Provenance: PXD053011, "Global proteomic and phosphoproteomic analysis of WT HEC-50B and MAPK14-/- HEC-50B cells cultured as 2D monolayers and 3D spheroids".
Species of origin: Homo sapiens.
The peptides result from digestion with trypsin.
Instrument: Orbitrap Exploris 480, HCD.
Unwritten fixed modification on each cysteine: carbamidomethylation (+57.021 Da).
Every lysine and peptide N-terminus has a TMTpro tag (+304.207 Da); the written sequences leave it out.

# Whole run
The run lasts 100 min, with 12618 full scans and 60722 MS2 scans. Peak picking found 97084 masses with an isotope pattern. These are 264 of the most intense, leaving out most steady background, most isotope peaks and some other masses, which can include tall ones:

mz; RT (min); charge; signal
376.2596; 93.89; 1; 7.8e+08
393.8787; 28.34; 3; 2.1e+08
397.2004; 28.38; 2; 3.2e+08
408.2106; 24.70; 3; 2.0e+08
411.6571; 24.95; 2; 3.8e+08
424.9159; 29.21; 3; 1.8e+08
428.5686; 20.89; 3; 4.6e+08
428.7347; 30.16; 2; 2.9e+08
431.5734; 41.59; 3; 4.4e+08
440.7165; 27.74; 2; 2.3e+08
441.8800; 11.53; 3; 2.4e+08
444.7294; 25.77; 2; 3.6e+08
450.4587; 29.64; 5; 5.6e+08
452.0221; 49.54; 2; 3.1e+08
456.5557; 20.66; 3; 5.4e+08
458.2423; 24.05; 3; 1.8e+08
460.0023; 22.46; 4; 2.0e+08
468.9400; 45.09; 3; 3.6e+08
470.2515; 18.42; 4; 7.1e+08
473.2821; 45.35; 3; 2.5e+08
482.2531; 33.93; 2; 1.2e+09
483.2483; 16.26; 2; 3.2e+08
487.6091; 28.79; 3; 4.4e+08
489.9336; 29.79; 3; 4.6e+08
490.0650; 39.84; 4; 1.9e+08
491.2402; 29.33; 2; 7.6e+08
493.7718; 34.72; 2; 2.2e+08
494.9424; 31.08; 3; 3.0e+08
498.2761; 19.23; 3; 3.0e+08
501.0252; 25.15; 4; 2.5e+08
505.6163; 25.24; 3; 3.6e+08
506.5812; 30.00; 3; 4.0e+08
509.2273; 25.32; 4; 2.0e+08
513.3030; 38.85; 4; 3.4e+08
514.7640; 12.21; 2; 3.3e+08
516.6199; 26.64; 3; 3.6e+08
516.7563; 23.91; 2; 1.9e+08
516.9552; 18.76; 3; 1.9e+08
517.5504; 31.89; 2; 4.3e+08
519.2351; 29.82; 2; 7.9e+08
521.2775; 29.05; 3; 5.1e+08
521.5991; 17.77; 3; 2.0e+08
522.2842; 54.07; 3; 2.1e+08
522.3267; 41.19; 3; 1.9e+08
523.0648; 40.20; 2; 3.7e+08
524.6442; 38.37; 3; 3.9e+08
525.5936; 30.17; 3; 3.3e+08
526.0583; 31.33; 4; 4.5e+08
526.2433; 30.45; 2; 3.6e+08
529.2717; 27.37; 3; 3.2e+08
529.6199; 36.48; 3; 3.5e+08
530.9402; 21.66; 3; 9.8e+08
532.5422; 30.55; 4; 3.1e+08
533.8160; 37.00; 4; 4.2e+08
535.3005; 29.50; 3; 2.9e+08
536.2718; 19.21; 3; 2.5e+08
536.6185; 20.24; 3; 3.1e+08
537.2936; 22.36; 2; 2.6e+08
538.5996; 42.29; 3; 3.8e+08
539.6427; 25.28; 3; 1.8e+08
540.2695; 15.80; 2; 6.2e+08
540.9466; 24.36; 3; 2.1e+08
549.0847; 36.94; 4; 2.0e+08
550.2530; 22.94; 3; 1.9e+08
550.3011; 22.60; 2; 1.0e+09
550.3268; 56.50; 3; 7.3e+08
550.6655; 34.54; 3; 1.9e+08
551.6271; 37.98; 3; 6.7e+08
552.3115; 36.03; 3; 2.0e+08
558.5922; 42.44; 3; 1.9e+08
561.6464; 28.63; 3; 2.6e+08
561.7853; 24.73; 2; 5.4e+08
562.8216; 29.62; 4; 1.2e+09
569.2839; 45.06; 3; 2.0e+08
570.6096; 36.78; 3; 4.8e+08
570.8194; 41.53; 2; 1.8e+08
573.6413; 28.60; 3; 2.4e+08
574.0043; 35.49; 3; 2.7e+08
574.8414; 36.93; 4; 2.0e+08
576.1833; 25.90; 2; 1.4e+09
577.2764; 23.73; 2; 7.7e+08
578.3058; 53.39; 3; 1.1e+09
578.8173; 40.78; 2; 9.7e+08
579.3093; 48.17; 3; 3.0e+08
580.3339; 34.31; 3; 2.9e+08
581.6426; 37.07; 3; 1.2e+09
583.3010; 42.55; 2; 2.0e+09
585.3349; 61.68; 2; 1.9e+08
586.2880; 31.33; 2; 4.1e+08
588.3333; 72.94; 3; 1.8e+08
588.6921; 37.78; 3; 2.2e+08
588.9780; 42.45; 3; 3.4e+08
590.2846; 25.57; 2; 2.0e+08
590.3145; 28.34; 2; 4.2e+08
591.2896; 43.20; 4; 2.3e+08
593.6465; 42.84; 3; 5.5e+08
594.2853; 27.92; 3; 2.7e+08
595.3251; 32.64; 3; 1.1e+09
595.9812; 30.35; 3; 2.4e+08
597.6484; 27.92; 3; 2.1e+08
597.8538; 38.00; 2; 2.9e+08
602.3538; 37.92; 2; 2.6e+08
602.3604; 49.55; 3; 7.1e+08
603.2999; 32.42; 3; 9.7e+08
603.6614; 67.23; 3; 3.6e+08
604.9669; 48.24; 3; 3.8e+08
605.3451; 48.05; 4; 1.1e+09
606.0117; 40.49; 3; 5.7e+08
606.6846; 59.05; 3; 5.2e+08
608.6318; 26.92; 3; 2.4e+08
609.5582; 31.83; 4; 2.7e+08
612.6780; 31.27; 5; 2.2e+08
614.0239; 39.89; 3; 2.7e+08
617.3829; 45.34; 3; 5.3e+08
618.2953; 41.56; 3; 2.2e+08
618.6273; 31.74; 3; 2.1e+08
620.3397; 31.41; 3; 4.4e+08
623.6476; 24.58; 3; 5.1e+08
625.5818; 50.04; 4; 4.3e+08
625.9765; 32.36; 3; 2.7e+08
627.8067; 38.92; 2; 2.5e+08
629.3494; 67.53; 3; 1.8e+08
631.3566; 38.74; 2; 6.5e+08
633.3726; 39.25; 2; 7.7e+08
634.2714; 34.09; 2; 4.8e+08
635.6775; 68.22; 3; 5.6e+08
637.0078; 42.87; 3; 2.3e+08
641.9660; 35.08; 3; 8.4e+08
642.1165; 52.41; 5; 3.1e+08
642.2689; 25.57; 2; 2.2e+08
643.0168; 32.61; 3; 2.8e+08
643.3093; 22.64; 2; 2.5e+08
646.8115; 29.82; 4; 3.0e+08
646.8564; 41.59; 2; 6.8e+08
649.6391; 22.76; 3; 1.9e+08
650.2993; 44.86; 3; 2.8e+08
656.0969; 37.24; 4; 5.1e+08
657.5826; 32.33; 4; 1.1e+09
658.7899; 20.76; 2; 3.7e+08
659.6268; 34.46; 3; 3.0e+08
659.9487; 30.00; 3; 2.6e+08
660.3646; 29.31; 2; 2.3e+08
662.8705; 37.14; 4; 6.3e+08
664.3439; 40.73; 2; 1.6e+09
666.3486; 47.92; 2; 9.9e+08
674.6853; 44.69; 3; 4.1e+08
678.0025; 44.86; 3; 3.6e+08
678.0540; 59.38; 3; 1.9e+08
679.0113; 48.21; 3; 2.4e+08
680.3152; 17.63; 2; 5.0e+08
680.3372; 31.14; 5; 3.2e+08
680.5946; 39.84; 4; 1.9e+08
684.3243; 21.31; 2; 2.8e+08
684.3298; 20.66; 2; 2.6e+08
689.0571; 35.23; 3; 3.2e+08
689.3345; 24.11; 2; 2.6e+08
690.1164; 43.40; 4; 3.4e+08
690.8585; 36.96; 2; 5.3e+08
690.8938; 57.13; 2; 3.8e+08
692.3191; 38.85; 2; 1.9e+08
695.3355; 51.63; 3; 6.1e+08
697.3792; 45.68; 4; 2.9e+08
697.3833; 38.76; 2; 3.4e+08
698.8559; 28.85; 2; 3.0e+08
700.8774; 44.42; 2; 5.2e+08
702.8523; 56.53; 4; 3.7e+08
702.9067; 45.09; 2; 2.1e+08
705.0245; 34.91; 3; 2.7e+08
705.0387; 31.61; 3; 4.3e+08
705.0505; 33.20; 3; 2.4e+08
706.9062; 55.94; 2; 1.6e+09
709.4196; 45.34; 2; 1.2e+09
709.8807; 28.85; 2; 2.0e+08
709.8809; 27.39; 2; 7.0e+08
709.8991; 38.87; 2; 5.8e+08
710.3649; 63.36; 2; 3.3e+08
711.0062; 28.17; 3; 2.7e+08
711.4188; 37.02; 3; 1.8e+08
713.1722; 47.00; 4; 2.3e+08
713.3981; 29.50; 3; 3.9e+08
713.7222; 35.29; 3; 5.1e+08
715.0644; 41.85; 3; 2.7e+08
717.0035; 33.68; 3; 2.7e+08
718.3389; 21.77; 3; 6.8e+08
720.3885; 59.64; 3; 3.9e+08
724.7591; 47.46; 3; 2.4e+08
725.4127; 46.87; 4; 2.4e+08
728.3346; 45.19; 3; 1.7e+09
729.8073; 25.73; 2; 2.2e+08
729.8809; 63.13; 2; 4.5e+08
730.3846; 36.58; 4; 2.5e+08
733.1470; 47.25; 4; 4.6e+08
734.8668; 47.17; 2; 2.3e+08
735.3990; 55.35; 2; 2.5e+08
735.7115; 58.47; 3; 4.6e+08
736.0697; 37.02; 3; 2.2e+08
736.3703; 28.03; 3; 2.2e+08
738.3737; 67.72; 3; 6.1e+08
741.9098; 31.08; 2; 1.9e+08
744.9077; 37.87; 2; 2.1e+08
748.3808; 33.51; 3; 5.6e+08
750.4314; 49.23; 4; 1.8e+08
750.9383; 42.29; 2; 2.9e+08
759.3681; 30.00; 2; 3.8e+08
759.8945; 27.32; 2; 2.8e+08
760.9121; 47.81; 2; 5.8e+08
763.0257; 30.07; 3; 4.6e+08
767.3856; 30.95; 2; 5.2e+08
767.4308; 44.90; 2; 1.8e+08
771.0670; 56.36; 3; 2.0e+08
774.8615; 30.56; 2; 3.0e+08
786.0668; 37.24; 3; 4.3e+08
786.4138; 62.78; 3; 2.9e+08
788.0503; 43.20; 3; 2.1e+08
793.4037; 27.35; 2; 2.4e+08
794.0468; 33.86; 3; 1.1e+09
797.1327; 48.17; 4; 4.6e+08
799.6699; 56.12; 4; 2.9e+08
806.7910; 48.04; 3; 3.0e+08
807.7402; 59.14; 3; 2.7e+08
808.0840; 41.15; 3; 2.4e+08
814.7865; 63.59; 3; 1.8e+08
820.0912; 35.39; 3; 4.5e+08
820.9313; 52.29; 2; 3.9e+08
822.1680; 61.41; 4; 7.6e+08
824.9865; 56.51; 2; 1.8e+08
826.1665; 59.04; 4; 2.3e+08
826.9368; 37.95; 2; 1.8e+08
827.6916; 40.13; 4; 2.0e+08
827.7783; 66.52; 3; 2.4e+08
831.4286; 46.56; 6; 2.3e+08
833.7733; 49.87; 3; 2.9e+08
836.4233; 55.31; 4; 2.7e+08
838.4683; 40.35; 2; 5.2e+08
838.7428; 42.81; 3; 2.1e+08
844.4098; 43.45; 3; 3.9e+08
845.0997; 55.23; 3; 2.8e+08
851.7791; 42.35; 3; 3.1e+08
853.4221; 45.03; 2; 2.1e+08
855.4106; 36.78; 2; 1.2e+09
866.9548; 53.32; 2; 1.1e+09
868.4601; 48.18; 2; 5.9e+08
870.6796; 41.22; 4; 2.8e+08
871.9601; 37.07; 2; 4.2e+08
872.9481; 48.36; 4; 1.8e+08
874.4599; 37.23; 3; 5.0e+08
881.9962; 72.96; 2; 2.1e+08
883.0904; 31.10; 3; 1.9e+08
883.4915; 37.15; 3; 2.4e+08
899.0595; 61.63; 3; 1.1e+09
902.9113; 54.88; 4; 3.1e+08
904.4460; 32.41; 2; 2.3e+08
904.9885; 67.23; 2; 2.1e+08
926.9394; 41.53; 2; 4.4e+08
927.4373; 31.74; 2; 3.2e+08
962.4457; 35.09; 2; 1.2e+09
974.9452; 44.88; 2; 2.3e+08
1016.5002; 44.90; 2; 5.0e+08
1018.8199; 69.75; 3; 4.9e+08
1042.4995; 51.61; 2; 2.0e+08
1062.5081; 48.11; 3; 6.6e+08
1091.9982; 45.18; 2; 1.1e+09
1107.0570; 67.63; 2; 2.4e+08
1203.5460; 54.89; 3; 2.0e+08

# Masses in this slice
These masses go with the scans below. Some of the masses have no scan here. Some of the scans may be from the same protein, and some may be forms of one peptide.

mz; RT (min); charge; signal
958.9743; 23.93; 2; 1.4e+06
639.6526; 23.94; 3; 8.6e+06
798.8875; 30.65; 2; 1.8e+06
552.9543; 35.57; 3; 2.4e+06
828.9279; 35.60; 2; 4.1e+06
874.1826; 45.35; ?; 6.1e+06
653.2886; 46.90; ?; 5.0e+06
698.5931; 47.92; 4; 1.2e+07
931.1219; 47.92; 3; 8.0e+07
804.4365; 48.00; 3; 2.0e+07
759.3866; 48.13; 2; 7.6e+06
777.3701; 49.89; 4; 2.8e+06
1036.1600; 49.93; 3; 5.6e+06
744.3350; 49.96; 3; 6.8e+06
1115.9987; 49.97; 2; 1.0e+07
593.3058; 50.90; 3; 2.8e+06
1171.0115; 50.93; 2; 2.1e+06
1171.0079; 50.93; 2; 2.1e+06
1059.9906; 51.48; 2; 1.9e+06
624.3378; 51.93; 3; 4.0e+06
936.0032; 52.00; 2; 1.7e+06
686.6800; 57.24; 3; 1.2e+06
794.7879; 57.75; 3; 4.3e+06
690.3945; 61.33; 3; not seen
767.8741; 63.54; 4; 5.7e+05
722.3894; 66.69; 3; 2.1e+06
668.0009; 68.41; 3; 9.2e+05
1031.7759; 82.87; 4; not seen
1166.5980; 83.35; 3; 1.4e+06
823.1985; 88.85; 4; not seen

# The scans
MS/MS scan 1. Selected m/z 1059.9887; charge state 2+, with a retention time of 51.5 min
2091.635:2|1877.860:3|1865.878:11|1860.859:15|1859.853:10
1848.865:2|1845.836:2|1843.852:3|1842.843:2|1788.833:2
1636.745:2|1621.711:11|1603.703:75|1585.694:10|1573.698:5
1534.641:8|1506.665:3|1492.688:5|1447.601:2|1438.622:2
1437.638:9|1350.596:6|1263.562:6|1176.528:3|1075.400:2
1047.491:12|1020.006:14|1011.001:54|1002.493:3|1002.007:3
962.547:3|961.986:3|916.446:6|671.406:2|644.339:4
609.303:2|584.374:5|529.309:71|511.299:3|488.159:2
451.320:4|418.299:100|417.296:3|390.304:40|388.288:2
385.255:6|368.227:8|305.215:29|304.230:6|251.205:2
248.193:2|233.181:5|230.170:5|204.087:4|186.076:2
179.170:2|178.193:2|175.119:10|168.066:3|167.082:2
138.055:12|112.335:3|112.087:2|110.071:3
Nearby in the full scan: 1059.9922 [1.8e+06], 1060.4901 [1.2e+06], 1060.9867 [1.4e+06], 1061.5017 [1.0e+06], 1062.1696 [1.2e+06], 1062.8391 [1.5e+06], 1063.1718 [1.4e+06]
Rank 1: LPS(ph)SSSEMGSQDGSPLR
Est. probability: 95%
From: Glutathione hydrolase 7 (GGT7, Q9UJ14)
What each peak is: 112.087 (imm R-NH3), 175.119 (y1), 305.215 (whole tag), 368.227 (y3-NH3), 385.255 (y3), 390.304 (a1), 418.299 (b1), 511.299 (y5-H2O), 529.309 (y5), 584.374 (b3-H3PO4), 644.339 (y6), 671.406 (b4-H3PO4), 916.446 (y9), 1011.001 (parent-H3PO4(2+)), 1047.491 (y10), 1176.528 (y11), 1263.562 (y12), 1350.596 (y13), 1437.638 (y14), 1492.688 (b12-H3PO4), 1603.703 (y16-H3PO4), 1636.745 (b14-H3PO4)

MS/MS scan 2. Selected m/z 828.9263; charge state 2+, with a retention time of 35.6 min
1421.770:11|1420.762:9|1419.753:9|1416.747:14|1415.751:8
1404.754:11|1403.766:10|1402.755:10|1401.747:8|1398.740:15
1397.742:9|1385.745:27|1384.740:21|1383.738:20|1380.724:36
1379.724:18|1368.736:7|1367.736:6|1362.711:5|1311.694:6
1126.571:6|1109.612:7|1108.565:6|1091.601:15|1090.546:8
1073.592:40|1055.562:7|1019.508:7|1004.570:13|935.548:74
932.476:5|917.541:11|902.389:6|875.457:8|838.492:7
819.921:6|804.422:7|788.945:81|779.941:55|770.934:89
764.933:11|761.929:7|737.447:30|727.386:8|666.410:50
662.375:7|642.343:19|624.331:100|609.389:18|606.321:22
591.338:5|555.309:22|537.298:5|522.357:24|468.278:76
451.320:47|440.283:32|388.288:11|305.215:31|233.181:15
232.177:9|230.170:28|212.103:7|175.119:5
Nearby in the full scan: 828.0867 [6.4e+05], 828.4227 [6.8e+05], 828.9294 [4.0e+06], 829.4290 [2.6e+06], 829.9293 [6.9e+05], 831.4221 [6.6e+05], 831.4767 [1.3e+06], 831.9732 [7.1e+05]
Rank 1: YSS(ph)PTAGSAK
Est. probability: 99%
From: Retinoblastoma-like protein 1 (RBL1, P28749)
What each peak is: 305.215 (whole tag), 440.283 (a1), 451.320 (y1), 468.278 (b1), 522.357 (y2), 537.298 (b2-H2O), 555.309 (b2), 609.389 (y3), 624.331 (b3-H3PO4), 666.410 (y4), 737.447 (y5), 779.941 (parent-H3PO4(2+)), 819.921 (parent-H2O(2+)), 838.492 (y6), 902.389 (b5-H2O), 917.541 (y7-H2O), 935.548 (y7), 1004.570 (y8-H3PO4), 1091.601 (y9-H3PO4), 1108.565 (b9-H3PO4)

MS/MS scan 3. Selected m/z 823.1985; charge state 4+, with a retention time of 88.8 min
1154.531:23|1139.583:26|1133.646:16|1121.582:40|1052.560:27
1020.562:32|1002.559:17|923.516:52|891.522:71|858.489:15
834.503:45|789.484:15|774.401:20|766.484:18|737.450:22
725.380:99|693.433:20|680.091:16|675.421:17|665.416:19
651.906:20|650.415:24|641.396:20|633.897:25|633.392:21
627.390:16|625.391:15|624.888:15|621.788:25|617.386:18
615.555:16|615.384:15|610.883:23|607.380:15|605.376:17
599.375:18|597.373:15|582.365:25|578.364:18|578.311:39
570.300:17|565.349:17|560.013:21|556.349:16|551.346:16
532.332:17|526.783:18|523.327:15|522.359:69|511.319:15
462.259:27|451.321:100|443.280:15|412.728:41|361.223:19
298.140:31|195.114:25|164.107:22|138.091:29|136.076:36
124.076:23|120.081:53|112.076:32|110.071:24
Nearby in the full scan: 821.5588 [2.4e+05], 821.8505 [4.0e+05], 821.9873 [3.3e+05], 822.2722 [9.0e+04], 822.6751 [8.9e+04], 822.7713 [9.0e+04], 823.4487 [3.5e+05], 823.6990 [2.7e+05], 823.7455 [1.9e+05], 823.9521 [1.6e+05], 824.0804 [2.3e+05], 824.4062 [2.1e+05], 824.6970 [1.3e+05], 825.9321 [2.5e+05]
Rank 1: SADFVVESIGSEVGSLGFAIEGPSQAK
Est. probability: 90%
From: Filamin-B (FLNB, O75369)
What each peak is: 120.081 (imm F), 451.321 (y1), 522.359 (y2), 578.311 (b3), 633.392 (y3-NH3), 650.415 (y3), 725.380 (b4), 737.450 (y4), 834.503 (y5), 891.522 (y6), 923.516 (b6), 1002.559 (y7-H2O), 1020.562 (y7), 1052.560 (b7), 1121.582 (b8-H2O), 1133.646 (y8), 1139.583 (b8)

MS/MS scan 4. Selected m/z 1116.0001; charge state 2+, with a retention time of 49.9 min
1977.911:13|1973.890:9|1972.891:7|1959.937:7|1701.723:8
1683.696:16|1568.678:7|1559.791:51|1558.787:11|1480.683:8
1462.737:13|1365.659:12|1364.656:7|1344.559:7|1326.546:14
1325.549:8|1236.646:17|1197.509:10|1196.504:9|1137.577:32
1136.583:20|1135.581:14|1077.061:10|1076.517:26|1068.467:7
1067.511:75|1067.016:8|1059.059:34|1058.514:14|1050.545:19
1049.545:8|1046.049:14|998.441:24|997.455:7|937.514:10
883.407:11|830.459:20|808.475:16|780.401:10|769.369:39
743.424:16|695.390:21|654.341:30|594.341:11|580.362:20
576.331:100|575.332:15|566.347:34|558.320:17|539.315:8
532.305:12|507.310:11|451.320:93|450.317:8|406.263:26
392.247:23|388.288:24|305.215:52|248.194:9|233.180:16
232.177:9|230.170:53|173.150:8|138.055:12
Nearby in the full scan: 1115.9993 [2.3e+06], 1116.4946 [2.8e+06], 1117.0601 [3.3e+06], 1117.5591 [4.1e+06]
Rank 1: SFDDNDS(ph)EELEDK
Est. probability: 99%
From: Eukaryotic translation initiation factor 5B (EIF5B, O60841)
What each peak is: 305.215 (whole tag), 392.247 (b1), 451.320 (y1), 539.315 (b2), 566.347 (y2), 654.341 (b3), 695.390 (y3), 769.369 (b4), 808.475 (y4), 883.407 (b5), 937.514 (y5), 998.441 (b6), 1067.016 (parent-H3PO4(2+)), 1135.581 (y7-H3PO4), 1196.504 (b8-H3PO4), 1197.509 (b8-H3PO4 13C), 1325.549 (b9-H3PO4), 1364.656 (y9-H3PO4), 1365.659 (y9-H3PO4 13C)

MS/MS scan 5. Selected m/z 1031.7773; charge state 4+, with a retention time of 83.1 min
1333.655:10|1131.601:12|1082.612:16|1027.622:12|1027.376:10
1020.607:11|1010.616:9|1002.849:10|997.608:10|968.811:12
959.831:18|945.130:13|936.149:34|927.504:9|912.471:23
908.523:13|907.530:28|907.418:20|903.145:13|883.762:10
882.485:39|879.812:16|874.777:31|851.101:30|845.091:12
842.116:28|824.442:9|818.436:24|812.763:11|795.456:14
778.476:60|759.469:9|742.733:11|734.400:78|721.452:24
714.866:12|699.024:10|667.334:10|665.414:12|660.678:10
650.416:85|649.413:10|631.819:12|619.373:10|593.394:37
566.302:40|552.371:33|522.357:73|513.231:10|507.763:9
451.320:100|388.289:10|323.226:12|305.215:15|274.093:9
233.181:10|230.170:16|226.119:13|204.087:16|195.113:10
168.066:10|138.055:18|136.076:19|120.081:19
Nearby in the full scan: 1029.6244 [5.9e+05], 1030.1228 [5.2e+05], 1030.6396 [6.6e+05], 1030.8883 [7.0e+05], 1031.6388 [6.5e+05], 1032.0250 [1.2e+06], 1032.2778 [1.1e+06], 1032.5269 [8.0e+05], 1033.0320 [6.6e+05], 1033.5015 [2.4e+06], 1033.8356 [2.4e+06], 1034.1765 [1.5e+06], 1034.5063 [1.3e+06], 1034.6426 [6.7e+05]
Rank 1: NKS(ph)EDS(ph)TKDDIDLDALAAEIEGAGAAK
Est. probability: 60%
Alternatives: NKS(ph)EDST(ph)KDDIDLDALAAEIEGAGAAK 30%
From: Eukaryotic translation initiation factor 5B (EIF5B, O60841)
What each peak is, assuming the first: 305.215 (whole tag), 451.320 (y1), 522.357 (y2), 593.394 (y3), 631.819 (b5(2+)), 650.416 (y4), 721.452 (y5), 778.476 (y6), 883.762 (b14(3+)), 945.130 (b16(3+)), 968.811 (b17(3+)), 1020.607 (y8)

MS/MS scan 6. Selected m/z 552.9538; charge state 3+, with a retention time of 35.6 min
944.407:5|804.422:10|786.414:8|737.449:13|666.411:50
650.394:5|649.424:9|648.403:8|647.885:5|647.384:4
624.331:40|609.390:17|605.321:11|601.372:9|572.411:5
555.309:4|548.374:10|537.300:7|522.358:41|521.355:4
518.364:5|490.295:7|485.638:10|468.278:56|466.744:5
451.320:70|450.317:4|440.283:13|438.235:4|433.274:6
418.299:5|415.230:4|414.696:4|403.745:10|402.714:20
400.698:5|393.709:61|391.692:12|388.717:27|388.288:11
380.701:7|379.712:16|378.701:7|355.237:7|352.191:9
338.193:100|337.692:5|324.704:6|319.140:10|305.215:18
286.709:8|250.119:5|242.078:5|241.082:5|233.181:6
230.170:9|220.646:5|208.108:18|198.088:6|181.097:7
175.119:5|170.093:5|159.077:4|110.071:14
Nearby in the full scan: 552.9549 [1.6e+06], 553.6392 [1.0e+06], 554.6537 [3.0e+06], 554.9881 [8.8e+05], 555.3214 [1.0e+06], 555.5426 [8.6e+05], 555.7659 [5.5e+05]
Same neutral mass as scan 2, at another charge and at about the same time. The peaks in common include scan 2's b1, b2, y1, y2, y3, y4 and y5.
Rank 1: YSS(ph)PTAGSAK
Est. probability: 98%
From: Retinoblastoma-like protein 1 (RBL1, P28749)
What each peak is: 305.215 (whole tag), 324.704 (y4-H2O(2+)), 440.283 (a1), 451.320 (y1), 468.278 (b1), 522.358 (y2), 537.300 (b2-H2O), 555.309 (b2), 609.390 (y3), 624.331 (b3-H3PO4), 648.403 (y4-H2O), 666.411 (y4), 737.449 (y5)

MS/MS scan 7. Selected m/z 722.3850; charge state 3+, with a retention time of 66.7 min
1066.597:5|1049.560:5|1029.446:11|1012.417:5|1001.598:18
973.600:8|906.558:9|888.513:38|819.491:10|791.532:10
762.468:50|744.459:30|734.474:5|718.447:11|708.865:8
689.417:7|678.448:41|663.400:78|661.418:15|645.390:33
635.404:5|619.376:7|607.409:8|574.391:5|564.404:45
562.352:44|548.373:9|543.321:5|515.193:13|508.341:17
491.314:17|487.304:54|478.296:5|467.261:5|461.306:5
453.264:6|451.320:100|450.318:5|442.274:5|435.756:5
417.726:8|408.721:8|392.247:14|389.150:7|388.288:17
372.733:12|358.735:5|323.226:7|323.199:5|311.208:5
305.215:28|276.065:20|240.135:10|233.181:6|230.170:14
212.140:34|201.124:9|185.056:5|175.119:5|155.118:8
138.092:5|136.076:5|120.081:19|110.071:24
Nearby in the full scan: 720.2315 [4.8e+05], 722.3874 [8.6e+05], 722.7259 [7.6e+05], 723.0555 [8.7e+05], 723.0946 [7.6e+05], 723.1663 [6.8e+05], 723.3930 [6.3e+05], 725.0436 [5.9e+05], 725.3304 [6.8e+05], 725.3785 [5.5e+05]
Rank 1: SVATVGS(ph)ICDLNLK
Est. probability: 90%
From: Filamin-B (FLNB, O75369)
What each peak is: 201.124 (internal-TV), 276.065 (internal-CD), 305.215 (whole tag), 389.150 (internal-ICD), 392.247 (b1), 451.320 (y1), 491.314 (b2), 562.352 (b3), 564.404 (y2), 635.404 (a4), 645.390 (b4-H2O), 661.418 (y3-NH3), 663.400 (b4), 678.448 (y3), 734.474 (a5), 744.459 (b5-H2O), 762.468 (b5), 791.532 (y4), 819.491 (b6), 888.513 (b7-H3PO4), 906.558 (y5), 1001.598 (b8-H3PO4), 1049.560 (y6-NH3), 1066.597 (y6)

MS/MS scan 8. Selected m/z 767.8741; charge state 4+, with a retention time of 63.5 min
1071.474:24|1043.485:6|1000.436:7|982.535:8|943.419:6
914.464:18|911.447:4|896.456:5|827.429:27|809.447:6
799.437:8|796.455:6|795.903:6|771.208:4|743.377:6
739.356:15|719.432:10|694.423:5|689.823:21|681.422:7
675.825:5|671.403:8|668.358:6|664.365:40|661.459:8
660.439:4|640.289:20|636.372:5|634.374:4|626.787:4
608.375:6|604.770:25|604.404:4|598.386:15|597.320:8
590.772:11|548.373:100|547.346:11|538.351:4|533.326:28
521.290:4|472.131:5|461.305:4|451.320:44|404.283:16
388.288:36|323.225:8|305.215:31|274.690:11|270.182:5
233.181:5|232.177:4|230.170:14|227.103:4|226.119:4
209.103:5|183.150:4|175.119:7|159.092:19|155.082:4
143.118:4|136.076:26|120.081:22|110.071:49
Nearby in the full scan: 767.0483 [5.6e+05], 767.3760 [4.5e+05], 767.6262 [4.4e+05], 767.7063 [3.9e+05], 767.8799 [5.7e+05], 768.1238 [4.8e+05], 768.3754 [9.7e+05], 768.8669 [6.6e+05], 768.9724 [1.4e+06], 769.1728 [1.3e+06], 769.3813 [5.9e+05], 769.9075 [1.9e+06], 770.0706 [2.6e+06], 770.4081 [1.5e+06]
Rank 1: VEMYSGS(ph)DDDDDFNKLPK via the M+1 peak
Est. probability: 85%
Alternatives: VEMYS(ph)GSDDDDDFNKLPK via the M+1 peak 5%
From: Eukaryotic translation initiation factor 5B (EIF5B, O60841)
What each peak is, assuming the first: 120.081 (imm F), 136.076 (imm Y), 274.690 (y2(2+)), 305.215 (whole tag), 404.283 (b1), 451.320 (y1), 533.326 (b2), 548.373 (y2), 604.404 (y5(2+)), 636.372 (a3), 660.439 (internal-NKL), 661.459 (y3), 664.365 (b3), 694.423 (internal-FNK), 799.437 (a4), 809.447 (internal-DFNK), 827.429 (b4), 896.456 (b5-H2O), 914.464 (b5)

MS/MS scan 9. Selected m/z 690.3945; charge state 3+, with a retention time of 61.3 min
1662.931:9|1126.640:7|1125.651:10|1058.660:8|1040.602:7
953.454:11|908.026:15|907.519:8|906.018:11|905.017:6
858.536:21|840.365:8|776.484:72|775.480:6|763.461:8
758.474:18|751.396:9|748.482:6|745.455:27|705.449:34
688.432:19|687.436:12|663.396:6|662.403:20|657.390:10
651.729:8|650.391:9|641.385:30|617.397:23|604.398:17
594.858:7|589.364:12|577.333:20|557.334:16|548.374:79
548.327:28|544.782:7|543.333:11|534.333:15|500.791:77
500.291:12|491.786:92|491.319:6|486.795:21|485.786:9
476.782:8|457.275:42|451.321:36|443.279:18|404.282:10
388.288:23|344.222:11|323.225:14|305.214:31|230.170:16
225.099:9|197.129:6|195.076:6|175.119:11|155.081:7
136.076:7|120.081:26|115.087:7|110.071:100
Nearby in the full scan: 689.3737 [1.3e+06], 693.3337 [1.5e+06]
Rank 1: VSLTAHSLIGAS(ph)PK
Est. probability: 99%
From: Retinoblastoma-like protein 1 (RBL1, P28749)
What each peak is: 110.071 (imm H), 225.099 (internal-HS), 305.214 (whole tag), 404.282 (b1), 451.321 (y1), 457.275 (b6(2+)), 491.319 (b2), 491.786 (b7-H2O(2+)), 500.791 (b7(2+)), 548.327 (b8-H2O(2+)), 548.374 (y2), 557.334 (b8(2+)), 604.398 (b3), 617.397 (y3-H3PO4), 687.436 (b4-H2O), 688.432 (y4-H3PO4), 705.449 (b4), 745.455 (y5-H3PO4), 758.474 (b5-H2O), 776.484 (b5), 858.536 (y6-H3PO4), 1058.660 (y8-H3PO4)

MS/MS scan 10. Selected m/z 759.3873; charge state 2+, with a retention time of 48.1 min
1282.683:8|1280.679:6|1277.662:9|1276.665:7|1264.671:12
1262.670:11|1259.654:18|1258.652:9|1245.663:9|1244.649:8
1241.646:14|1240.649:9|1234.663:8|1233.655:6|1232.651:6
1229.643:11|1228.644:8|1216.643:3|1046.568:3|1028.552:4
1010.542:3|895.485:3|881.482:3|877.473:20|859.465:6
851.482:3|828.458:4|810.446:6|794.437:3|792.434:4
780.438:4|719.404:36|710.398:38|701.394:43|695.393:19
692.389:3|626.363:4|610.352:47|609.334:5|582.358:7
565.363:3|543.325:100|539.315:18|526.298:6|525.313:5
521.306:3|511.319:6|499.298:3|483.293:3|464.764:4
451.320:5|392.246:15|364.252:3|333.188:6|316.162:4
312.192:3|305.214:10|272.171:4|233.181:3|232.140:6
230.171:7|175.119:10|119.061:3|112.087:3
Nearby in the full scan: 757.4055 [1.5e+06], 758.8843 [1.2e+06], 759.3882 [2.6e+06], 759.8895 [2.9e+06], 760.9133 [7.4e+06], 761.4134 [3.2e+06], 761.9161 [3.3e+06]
Rank 1: SFAPST(ph)PLTGR
Est. probability: 99%
From: Retinoblastoma-like protein 1 (RBL1, P28749)
What each peak is: 112.087 (imm R-NH3), 175.119 (y1), 232.140 (y2), 305.214 (whole tag), 312.192 (internal-PLT), 316.162 (y3-NH3), 333.188 (y3), 364.252 (a1), 392.246 (b1), 511.319 (a2), 521.306 (b2-H2O), 525.313 (y5-H2O), 526.298 (y5-NH3), 539.315 (b2), 543.325 (y5), 582.358 (a3), 610.352 (b3), 626.363 (y6-H3PO4), 710.398 (parent-H3PO4(2+)), 794.437 (b5), 810.446 (y8-H3PO4), 877.473 (b6-H3PO4), 881.482 (y9-H3PO4), 1028.552 (y10-H3PO4)

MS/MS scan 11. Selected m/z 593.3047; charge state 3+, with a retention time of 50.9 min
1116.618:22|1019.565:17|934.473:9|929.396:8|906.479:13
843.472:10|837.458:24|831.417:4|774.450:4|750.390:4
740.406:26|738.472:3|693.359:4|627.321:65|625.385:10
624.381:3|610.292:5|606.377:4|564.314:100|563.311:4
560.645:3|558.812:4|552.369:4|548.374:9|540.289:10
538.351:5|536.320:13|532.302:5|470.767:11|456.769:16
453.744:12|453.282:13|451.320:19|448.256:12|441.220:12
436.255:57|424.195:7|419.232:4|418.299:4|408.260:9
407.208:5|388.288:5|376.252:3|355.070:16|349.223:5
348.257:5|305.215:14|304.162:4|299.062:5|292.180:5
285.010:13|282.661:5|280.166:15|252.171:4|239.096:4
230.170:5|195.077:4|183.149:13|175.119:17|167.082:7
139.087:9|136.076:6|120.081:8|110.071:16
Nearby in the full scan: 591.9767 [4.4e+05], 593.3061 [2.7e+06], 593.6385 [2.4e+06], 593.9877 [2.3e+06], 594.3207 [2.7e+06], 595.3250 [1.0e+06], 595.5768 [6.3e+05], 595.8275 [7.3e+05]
Rank 1: MQPLS(ph)PISVHER
Est. probability: 99%
From: Retinoblastoma-like protein 1 (RBL1, P28749)
What each peak is: 110.071 (imm H), 175.119 (y1), 304.162 (y2), 305.215 (whole tag), 408.260 (a1), 419.232 (y7(2+)), 424.195 (y3-NH3), 436.255 (b1), 441.220 (y3), 453.744 (y8-H3PO4(2+)), 536.320 (a2), 540.289 (y4), 558.812 (y10-H3PO4(2+)), 560.645 (parent-H3PO4(3+)), 564.314 (b2), 610.292 (y5-NH3), 627.321 (y5), 740.406 (y6), 774.450 (b4), 837.458 (y7), 843.472 (b5-H3PO4), 906.479 (y8-H3PO4), 1019.565 (y9-H3PO4), 1116.618 (y10-H3PO4)

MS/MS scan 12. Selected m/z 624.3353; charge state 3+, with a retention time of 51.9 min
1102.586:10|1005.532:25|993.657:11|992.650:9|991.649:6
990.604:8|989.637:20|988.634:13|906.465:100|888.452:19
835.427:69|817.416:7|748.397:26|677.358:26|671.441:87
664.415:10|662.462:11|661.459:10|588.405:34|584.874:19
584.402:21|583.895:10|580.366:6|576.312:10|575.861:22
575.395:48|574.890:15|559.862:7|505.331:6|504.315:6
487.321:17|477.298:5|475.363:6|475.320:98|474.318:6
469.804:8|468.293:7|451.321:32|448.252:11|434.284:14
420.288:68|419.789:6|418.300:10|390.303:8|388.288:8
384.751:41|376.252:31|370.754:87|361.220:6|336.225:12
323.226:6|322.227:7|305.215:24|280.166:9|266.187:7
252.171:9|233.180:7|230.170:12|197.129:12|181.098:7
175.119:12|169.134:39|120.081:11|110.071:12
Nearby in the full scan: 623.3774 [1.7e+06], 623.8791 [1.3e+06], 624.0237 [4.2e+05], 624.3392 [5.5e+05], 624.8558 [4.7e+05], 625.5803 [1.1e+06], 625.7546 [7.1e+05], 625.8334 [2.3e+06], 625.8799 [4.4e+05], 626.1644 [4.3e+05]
Rank 1: AVIT(ph)PVASATQSVSR
Est. probability: 99%
From: Retinoblastoma-like protein 1 (RBL1, P28749)
What each peak is: 169.134 (internal-PV-CO), 175.119 (y1), 197.129 (internal-PV), 305.215 (whole tag), 361.220 (y3), 376.252 (b1), 448.252 (y4), 475.320 (b2), 576.312 (y5), 588.405 (b3), 671.441 (b4-H3PO4), 677.358 (y6), 748.397 (y7), 817.416 (y8-H2O), 835.427 (y8), 888.452 (y9-H2O), 906.465 (y9), 1005.532 (y10), 1102.586 (y11)

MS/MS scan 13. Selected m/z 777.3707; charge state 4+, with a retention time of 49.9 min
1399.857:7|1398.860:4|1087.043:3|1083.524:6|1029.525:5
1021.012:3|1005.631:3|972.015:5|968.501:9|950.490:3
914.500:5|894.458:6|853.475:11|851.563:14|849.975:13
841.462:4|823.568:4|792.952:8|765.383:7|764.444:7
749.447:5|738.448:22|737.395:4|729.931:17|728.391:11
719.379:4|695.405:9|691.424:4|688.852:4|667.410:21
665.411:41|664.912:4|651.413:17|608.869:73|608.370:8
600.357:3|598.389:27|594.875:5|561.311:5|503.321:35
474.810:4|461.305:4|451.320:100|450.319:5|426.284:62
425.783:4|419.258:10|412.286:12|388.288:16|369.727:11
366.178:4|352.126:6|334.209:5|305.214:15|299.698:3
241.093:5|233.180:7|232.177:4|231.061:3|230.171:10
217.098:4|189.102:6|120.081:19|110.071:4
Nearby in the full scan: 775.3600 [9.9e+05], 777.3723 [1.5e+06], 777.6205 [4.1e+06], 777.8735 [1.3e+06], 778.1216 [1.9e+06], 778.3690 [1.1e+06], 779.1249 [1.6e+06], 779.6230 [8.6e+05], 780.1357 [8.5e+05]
Rank 1: NKPGPNIES(ph)GNEDDDAS(ph)FK
Est. probability: 99%
From: Eukaryotic translation initiation factor 5B (EIF5B, O60841)
What each peak is: 120.081 (imm F), 231.061 (internal-DD), 299.698 (y2(2+)), 305.214 (whole tag), 334.209 (y3-H3PO4(2+)), 366.178 (internal-PGPN), 369.727 (y4-H3PO4(2+)), 419.258 (b1), 426.284 (b2(2+)), 451.320 (y1), 474.810 (b3(2+)), 503.321 (b4(2+)), 598.389 (y2), 600.357 (b6-NH3(2+)), 608.869 (b6(2+)), 665.411 (b7(2+)), 667.410 (y3-H3PO4), 729.931 (b8(2+)), 738.448 (y4-H3PO4), 764.444 (b9-H3PO4(2+)), 765.383 (y3), 792.952 (b10-H3PO4(2+)), 823.568 (a2), 849.975 (b11-H3PO4(2+)), 851.563 (b2), 853.475 (y5-H3PO4), 914.500 (b12-H3PO4(2+)), 968.501 (y6-H3PO4), 972.015 (b13-H3PO4(2+)), 1005.631 (b4), 1029.525 (b14-H3PO4(2+)), 1083.524 (y7-H3PO4), 1087.043 (b15-H3PO4(2+))

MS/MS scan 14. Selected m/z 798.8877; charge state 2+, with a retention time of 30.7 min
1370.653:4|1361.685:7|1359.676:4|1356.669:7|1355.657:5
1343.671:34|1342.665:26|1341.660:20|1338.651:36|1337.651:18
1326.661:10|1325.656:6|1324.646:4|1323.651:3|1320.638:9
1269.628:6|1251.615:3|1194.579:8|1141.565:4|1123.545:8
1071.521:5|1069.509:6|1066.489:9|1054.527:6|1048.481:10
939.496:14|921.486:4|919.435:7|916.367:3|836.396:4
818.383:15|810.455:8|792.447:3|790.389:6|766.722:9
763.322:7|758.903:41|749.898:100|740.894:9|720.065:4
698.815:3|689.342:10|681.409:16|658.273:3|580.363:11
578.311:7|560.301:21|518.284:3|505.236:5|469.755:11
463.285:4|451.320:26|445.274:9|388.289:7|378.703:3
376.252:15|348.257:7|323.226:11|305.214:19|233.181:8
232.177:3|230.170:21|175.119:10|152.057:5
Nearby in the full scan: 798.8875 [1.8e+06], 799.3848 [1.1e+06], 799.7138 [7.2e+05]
Rank 1: AS(ph)DEETEK
Est. probability: 99%
From: Eukaryotic translation initiation factor 5B (EIF5B, O60841)
What each peak is: 305.214 (whole tag), 348.257 (a1), 376.252 (b1), 445.274 (b2-H3PO4), 451.320 (y1), 560.301 (b3-H3PO4), 580.363 (y2), 658.273 (b3), 681.409 (y3), 689.342 (b4-H3PO4), 749.898 (parent-H3PO4(2+)), 792.447 (y4-H2O), 810.455 (y4), 818.383 (b5-H3PO4), 916.367 (b5), 919.435 (b6-H3PO4), 921.486 (y5-H2O), 939.496 (y5), 1048.481 (b7-H3PO4), 1054.527 (y6), 1123.545 (y7-H3PO4)

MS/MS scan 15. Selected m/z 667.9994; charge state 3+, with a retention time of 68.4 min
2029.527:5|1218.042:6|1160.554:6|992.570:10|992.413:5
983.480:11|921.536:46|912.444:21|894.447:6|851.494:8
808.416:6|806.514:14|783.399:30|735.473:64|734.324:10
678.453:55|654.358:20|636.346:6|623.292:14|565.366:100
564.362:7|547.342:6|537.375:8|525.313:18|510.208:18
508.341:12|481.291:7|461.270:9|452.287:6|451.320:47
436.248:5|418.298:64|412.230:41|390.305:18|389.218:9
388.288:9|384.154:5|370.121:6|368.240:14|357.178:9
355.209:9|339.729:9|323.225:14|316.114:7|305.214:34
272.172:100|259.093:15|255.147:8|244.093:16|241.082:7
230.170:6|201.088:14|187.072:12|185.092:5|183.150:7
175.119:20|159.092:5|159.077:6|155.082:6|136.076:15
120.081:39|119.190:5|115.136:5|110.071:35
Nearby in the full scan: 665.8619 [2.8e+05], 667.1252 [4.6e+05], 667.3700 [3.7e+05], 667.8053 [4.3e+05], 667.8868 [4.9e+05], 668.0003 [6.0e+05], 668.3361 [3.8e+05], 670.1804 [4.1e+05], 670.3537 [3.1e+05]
Rank 1: IFLGADAEEEIGT(ph)PR
Est. probability: 99%
From: Retinoblastoma-like protein 1 (RBL1, P28749)
What each peak is: 120.081 (imm F), 159.077 (internal-AD-CO), 175.119 (y1), 187.072 (internal-AD), 201.088 (internal-AE), 241.082 (internal-EE-H2O), 244.093 (internal-GAD), 255.147 (y2-NH3), 259.093 (internal-EE), 272.172 (y2), 305.214 (whole tag), 316.114 (internal-DAE), 355.209 (y3-H3PO4), 357.178 (internal-LGAD), 389.218 (internal-FLGA), 390.305 (a1), 412.230 (y4-H3PO4), 418.298 (b1), 510.208 (y4), 525.313 (y5-H3PO4), 537.375 (a2), 565.366 (b2), 623.292 (y5), 654.358 (y6-H3PO4), 678.453 (b3), 734.324 (y6-H2O), 735.473 (b4), 783.399 (y7-H3PO4), 806.514 (b5), 912.444 (y8-H3PO4), 921.536 (b6), 983.480 (y9-H3PO4), 992.413 (y8-H2O), 992.570 (b7)

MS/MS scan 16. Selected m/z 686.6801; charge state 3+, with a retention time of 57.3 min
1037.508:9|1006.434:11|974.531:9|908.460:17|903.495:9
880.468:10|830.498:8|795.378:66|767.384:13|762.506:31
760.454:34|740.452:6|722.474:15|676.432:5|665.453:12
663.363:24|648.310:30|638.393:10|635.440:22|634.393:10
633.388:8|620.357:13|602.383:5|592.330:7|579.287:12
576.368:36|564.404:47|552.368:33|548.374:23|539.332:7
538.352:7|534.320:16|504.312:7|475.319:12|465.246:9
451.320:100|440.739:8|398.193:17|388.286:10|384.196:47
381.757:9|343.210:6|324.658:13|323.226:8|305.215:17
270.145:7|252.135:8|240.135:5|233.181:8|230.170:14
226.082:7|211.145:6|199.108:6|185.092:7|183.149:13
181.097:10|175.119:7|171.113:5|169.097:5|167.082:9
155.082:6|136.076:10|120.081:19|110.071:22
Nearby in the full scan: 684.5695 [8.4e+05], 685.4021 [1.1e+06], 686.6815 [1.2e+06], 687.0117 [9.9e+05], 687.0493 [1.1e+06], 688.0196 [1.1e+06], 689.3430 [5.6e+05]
Rank 1: CNS(ph)FIENSSALK
Est. probability: 99%
From: Rho family-interacting cell polarization regulator 2 (RIPOR2, Q9Y4F9)
What each peak is: 120.081 (imm F), 305.215 (whole tag), 451.320 (y1), 465.246 (b1), 564.404 (y2), 579.287 (b2), 635.440 (y3), 648.310 (b3-H3PO4), 722.474 (y4), 795.378 (b4-H3PO4), 908.460 (b5-H3PO4), 1006.434 (b5), 1037.508 (b6-H3PO4)

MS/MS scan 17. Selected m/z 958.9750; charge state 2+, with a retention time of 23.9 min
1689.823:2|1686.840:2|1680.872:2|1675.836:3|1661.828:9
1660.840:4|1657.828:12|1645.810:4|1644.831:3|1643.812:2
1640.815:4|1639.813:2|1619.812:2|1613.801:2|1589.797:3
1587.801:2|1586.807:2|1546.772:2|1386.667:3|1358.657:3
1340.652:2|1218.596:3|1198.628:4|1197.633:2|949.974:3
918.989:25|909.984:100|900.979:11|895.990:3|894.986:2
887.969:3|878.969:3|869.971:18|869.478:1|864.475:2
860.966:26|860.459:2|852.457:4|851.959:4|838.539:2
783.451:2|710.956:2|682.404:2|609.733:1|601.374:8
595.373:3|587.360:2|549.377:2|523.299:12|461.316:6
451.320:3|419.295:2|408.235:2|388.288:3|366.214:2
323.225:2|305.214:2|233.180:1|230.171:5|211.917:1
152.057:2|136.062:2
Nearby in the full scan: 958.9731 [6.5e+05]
Rank 1: RAS(ph)CTSSTSGSK
Est. probability: 90%
From: Glycogen [starch] synthase, muscle (GYS1, P13807)
What each peak is: 305.214 (whole tag), 451.320 (y1), 461.316 (b1), 595.373 (y3), 601.374 (b3-H3PO4), 682.404 (y4), 783.451 (y5), 909.984 (parent-H3PO4(2+)), 949.974 (parent-H2O(2+)), 1218.596 (y9), 1358.657 (y11-H3PO4)

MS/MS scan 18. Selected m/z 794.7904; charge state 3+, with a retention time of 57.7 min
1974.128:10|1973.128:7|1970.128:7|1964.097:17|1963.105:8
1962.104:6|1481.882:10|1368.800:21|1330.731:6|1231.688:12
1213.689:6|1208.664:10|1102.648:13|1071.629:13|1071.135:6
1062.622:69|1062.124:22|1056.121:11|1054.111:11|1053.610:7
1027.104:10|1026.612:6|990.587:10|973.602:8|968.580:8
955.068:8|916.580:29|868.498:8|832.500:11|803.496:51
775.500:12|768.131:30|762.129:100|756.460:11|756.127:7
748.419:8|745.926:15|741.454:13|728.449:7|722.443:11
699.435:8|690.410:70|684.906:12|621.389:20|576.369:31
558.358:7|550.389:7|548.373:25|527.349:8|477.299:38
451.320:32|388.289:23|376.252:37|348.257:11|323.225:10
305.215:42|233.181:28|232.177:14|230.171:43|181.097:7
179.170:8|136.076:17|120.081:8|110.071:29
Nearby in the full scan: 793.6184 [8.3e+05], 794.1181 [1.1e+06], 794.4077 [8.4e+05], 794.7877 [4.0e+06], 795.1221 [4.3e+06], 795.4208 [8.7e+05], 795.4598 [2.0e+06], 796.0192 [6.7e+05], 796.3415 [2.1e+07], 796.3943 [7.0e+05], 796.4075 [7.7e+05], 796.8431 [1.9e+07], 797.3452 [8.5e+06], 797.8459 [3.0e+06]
Rank 1: ATVNLLGEEKKS(ph)T
Est. probability: 95%
From: Receptor expression-enhancing protein 5 (REEP5, Q00765)
What each peak is: 305.215 (whole tag), 348.257 (a1), 376.252 (b1), 477.299 (b2), 527.349 (y4-H3PO4(2+)), 548.373 (a3), 558.358 (b3-H2O), 576.369 (b3), 621.389 (y3-H3PO4), 684.906 (y7-H3PO4(2+)), 690.410 (b4), 748.419 (internal-GEEK), 762.129 (parent-H3PO4(3+)), 775.500 (a5), 803.496 (b5), 832.500 (b10(2+)), 916.580 (b6), 955.068 (y12-H3PO4(2+)), 973.602 (b7), 1102.648 (b8), 1231.688 (b9), 1368.800 (y7-H3PO4), 1481.882 (y8-H3PO4)

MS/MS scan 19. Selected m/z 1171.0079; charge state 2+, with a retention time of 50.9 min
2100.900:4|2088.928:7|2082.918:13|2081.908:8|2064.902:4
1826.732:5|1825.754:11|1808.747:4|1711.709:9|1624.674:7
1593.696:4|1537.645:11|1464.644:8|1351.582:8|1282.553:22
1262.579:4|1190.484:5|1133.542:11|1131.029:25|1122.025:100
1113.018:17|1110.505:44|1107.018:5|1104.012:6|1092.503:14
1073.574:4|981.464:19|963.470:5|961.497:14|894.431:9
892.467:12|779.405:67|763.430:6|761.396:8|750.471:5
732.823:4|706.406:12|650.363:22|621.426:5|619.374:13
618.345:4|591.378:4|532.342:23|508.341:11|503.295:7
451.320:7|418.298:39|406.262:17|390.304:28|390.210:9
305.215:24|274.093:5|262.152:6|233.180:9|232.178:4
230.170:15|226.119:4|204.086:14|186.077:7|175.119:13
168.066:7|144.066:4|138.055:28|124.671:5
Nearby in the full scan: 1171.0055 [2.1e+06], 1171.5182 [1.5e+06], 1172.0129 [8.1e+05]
Rank 1: INSSGES(ph)GDESDEFLQSR
Est. probability: 99%
From: Eukaryotic translation initiation factor 5B (EIF5B, O60841)
What each peak is: 175.119 (y1), 262.152 (y2), 305.215 (whole tag), 390.210 (y3), 390.304 (a1), 418.298 (b1), 503.295 (y4), 532.342 (b2), 591.378 (a3), 619.374 (b3), 650.363 (y5), 706.406 (b4), 761.396 (y6-H2O), 763.430 (b5), 779.405 (y6), 892.467 (b6), 894.431 (y7), 961.497 (b7-H3PO4), 981.464 (y8), 1092.503 (y9-H2O), 1110.505 (y9), 1122.025 (parent-H3PO4(2+)), 1133.542 (b9-H3PO4), 1262.579 (b10-H3PO4), 1282.553 (y11), 1351.582 (y12-H3PO4), 1464.644 (b12-H3PO4), 1537.645 (y14-H3PO4), 1593.696 (b13-H3PO4), 1624.674 (y15-H3PO4), 1711.709 (y16-H3PO4), 1825.754 (y17-H3PO4)

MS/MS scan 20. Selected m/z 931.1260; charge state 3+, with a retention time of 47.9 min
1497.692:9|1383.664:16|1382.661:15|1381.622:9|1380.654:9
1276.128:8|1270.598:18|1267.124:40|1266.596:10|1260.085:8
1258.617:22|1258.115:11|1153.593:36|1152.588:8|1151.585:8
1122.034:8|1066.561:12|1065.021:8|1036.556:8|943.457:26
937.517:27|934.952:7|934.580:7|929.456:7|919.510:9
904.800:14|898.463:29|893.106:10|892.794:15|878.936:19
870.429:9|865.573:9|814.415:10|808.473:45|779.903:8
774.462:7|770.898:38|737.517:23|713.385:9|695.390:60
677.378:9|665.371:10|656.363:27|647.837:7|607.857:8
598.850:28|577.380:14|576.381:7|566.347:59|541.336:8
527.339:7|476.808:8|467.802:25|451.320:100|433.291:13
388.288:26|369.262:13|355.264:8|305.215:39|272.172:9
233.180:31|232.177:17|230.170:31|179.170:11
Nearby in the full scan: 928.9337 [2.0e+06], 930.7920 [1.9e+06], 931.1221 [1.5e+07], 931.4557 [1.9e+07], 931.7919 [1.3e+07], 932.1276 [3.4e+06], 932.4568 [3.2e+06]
Compared with scan 4, this peptide measures about 560.37 Da heavier. Recurring here: that scan's y1, y2, y3, y4 and y5.
Rank 1: KQS(ph)FDDNDSEELEDK
Est. probability: 99%
From: Eukaryotic translation initiation factor 5B (EIF5B, O60841)
What each peak is: 305.215 (whole tag), 369.262 (b1(2+)), 433.291 (b2(2+)), 451.320 (y1), 467.802 (b3-H3PO4(2+)), 541.336 (b4-H3PO4(2+)), 566.347 (y2), 598.850 (b5-H3PO4(2+)), 647.837 (b5(2+)), 656.363 (b6-H3PO4(2+)), 677.378 (y3-H2O), 695.390 (y3), 713.385 (b7-H3PO4(2+)), 737.517 (b1), 770.898 (b8-H3PO4(2+)), 808.473 (y4), 814.415 (b9-H3PO4(2+)), 865.573 (b2), 878.936 (b10-H3PO4(2+)), 898.463 (parent-H3PO4(3+)), 919.510 (y5-H2O), 937.517 (y5), 943.457 (b11-H3PO4(2+)), 1066.561 (y6), 1122.034 (b14-H3PO4(2+)), 1153.593 (y7), 1382.661 (y9), 1383.664 (y9 13C), 1497.692 (y10)

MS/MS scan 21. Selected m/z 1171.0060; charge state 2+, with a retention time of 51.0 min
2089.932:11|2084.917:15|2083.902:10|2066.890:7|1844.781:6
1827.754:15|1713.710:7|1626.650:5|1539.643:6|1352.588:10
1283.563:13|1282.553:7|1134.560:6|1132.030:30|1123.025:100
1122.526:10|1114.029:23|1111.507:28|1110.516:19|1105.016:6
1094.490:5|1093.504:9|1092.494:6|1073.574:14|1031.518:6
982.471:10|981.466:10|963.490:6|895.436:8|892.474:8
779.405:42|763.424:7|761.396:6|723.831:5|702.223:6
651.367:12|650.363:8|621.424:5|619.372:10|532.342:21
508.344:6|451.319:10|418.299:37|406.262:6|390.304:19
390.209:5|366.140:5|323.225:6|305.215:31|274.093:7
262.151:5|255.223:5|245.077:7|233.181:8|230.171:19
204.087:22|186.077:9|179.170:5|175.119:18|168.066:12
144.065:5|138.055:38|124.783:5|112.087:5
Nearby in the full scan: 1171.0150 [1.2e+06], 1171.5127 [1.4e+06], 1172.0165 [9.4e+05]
The same precursor as scan 19 and at about the same time. Shared peaks include scan 19's y1, y2, y3, y5, y6, y8, y9 and y11.
Rank 1: INSSGES(ph)GDESDEFLQSR
Est. probability: 90%
From: Eukaryotic translation initiation factor 5B (EIF5B, O60841)
What each peak is: 112.087 (imm R-NH3), 175.119 (y1), 262.151 (y2), 305.215 (whole tag), 390.209 (y3), 390.304 (a1), 418.299 (b1), 532.342 (b2), 619.372 (b3), 650.363 (y5), 761.396 (y6-H2O), 763.424 (b5), 779.405 (y6), 892.474 (b6), 981.466 (y8), 982.471 (y8 13C), 1092.494 (y9-H2O), 1110.516 (y9), 1282.553 (y11)

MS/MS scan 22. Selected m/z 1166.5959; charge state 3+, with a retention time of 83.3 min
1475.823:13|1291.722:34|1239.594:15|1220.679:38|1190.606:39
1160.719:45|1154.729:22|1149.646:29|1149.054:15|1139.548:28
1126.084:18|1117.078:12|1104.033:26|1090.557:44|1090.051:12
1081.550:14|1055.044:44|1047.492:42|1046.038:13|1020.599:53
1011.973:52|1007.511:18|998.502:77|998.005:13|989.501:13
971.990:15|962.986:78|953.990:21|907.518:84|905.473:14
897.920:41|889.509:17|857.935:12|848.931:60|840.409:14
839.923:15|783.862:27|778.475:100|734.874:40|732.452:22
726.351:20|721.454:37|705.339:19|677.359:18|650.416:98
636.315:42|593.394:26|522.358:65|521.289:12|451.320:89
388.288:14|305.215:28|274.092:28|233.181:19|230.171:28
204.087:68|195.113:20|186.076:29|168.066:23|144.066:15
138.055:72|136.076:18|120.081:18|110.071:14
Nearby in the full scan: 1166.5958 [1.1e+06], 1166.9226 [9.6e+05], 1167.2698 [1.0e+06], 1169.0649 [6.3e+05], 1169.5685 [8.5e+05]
Rank 1: SEDS(ph)TKDDIDLDALAAEIEGAGAAK
Est. probability: 75%
Alternatives: SEDST(ph)KDDIDLDALAAEIEGAGAAK 20%
From: Eukaryotic translation initiation factor 5B (EIF5B, O60841)
What each peak is, assuming the first: 305.215 (whole tag), 451.320 (y1), 521.289 (b2), 522.358 (y2), 593.394 (y3), 636.315 (b3), 650.416 (y4), 677.359 (b7-H3PO4(2+)), 705.339 (b4-H3PO4), 721.454 (y5), 726.351 (b7(2+)), 734.874 (b8-H3PO4(2+)), 778.475 (y6), 783.862 (b8(2+)), 840.409 (b9(2+)), 848.931 (b10-H3PO4(2+)), 889.509 (y7-H2O), 897.920 (b10(2+)), 905.473 (b11-H3PO4(2+)), 907.518 (y7), 962.986 (b12-H3PO4(2+)), 998.502 (b13-H3PO4(2+)), 1011.973 (b12(2+)), 1020.599 (y8), 1047.492 (b13(2+)), 1055.044 (b14-H3PO4(2+)), 1090.557 (b15-H3PO4(2+)), 1104.033 (b14(2+)), 1126.084 (b16-H3PO4(2+)), 1139.548 (b15(2+)), 1149.646 (y9), 1190.606 (b17-H3PO4(2+)), 1220.679 (y10), 1239.594 (b17(2+)), 1291.722 (y11)

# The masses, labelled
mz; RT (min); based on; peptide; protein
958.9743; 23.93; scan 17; RAS(ph)CTSSTSGSK; GYS1
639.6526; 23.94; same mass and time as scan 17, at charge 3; RAS(ph)CTSSTSGSK; GYS1
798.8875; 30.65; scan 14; AS(ph)DEETEK; EIF5B
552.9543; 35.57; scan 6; YSS(ph)PTAGSAK; RBL1
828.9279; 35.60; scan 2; YSS(ph)PTAGSAK; RBL1
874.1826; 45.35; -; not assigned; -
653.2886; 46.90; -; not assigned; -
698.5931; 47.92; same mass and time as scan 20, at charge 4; KQS(ph)FDDNDSEELEDK; EIF5B
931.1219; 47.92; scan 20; KQS(ph)FDDNDSEELEDK; EIF5B
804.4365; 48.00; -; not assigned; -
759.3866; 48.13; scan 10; SFAPST(ph)PLTGR; RBL1
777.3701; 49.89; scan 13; NKPGPNIES(ph)GNEDDDAS(ph)FK; EIF5B
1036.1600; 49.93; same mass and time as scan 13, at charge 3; NKPGPNIES(ph)GNEDDDAS(ph)FK; EIF5B
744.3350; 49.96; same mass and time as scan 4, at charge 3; SFDDNDS(ph)EELEDK; EIF5B
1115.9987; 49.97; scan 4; SFDDNDS(ph)EELEDK; EIF5B
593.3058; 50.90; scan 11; MQPLS(ph)PISVHER; RBL1
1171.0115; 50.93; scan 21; INSSGES(ph)GDESDEFLQSR; EIF5B
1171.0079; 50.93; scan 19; INSSGES(ph)GDESDEFLQSR; EIF5B
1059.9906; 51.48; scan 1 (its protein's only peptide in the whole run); LPS(ph)SSSEMGSQDGSPLR; GGT7 (rests on one peptide)
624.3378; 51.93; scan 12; AVIT(ph)PVASATQSVSR; RBL1
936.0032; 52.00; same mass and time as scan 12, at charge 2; AVIT(ph)PVASATQSVSR; RBL1
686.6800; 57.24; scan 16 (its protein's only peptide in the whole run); CNS(ph)FIENSSALK; RIPOR2 (rests on one peptide)
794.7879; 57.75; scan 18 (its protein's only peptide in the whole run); ATVNLLGEEKKS(ph)T; REEP5 (rests on one peptide)
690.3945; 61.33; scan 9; VSLTAHSLIGAS(ph)PK; RBL1
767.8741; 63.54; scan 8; VEMYSGS(ph)DDDDDFNKLPK via the M+1 peak (site uncertain); EIF5B
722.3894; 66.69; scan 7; SVATVGS(ph)ICDLNLK; FLNB
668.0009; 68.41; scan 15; IFLGADAEEEIGT(ph)PR; RBL1
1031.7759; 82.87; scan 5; NKS(ph)EDS(ph)TKDDIDLDALAAEIEGAGAAK (site uncertain); EIF5B
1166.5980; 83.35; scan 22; SEDS(ph)TKDDIDLDALAAEIEGAGAAK (site uncertain); EIF5B
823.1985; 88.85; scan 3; SADFVVESIGSEVGSLGFAIEGPSQAK; FLNB

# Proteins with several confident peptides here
- Scans 2, 6, 9, 10, 11, 12 and 15: 6 peptides of Retinoblastoma-like protein 1 (RBL1, P28749). These scans cover residues 320-334, 364-374, 382-396, 636-657 and 751-764 of its 1068 residues.
- Scans 3 and 7: 2 peptides of Filamin-B (FLNB, O75369). These scans cover residues 567-593 and 2107-2120 of its 2602 residues.
- Scans 4, 5, 8, 13, 14, 19, 20, 21 and 22: 8 peptides of Eukaryotic translation initiation factor 5B (EIF5B, O60841). These scans cover residues 7-33, 105-119, 131-148, 180-197, 206-224 and 510-517 of its 1220 residues.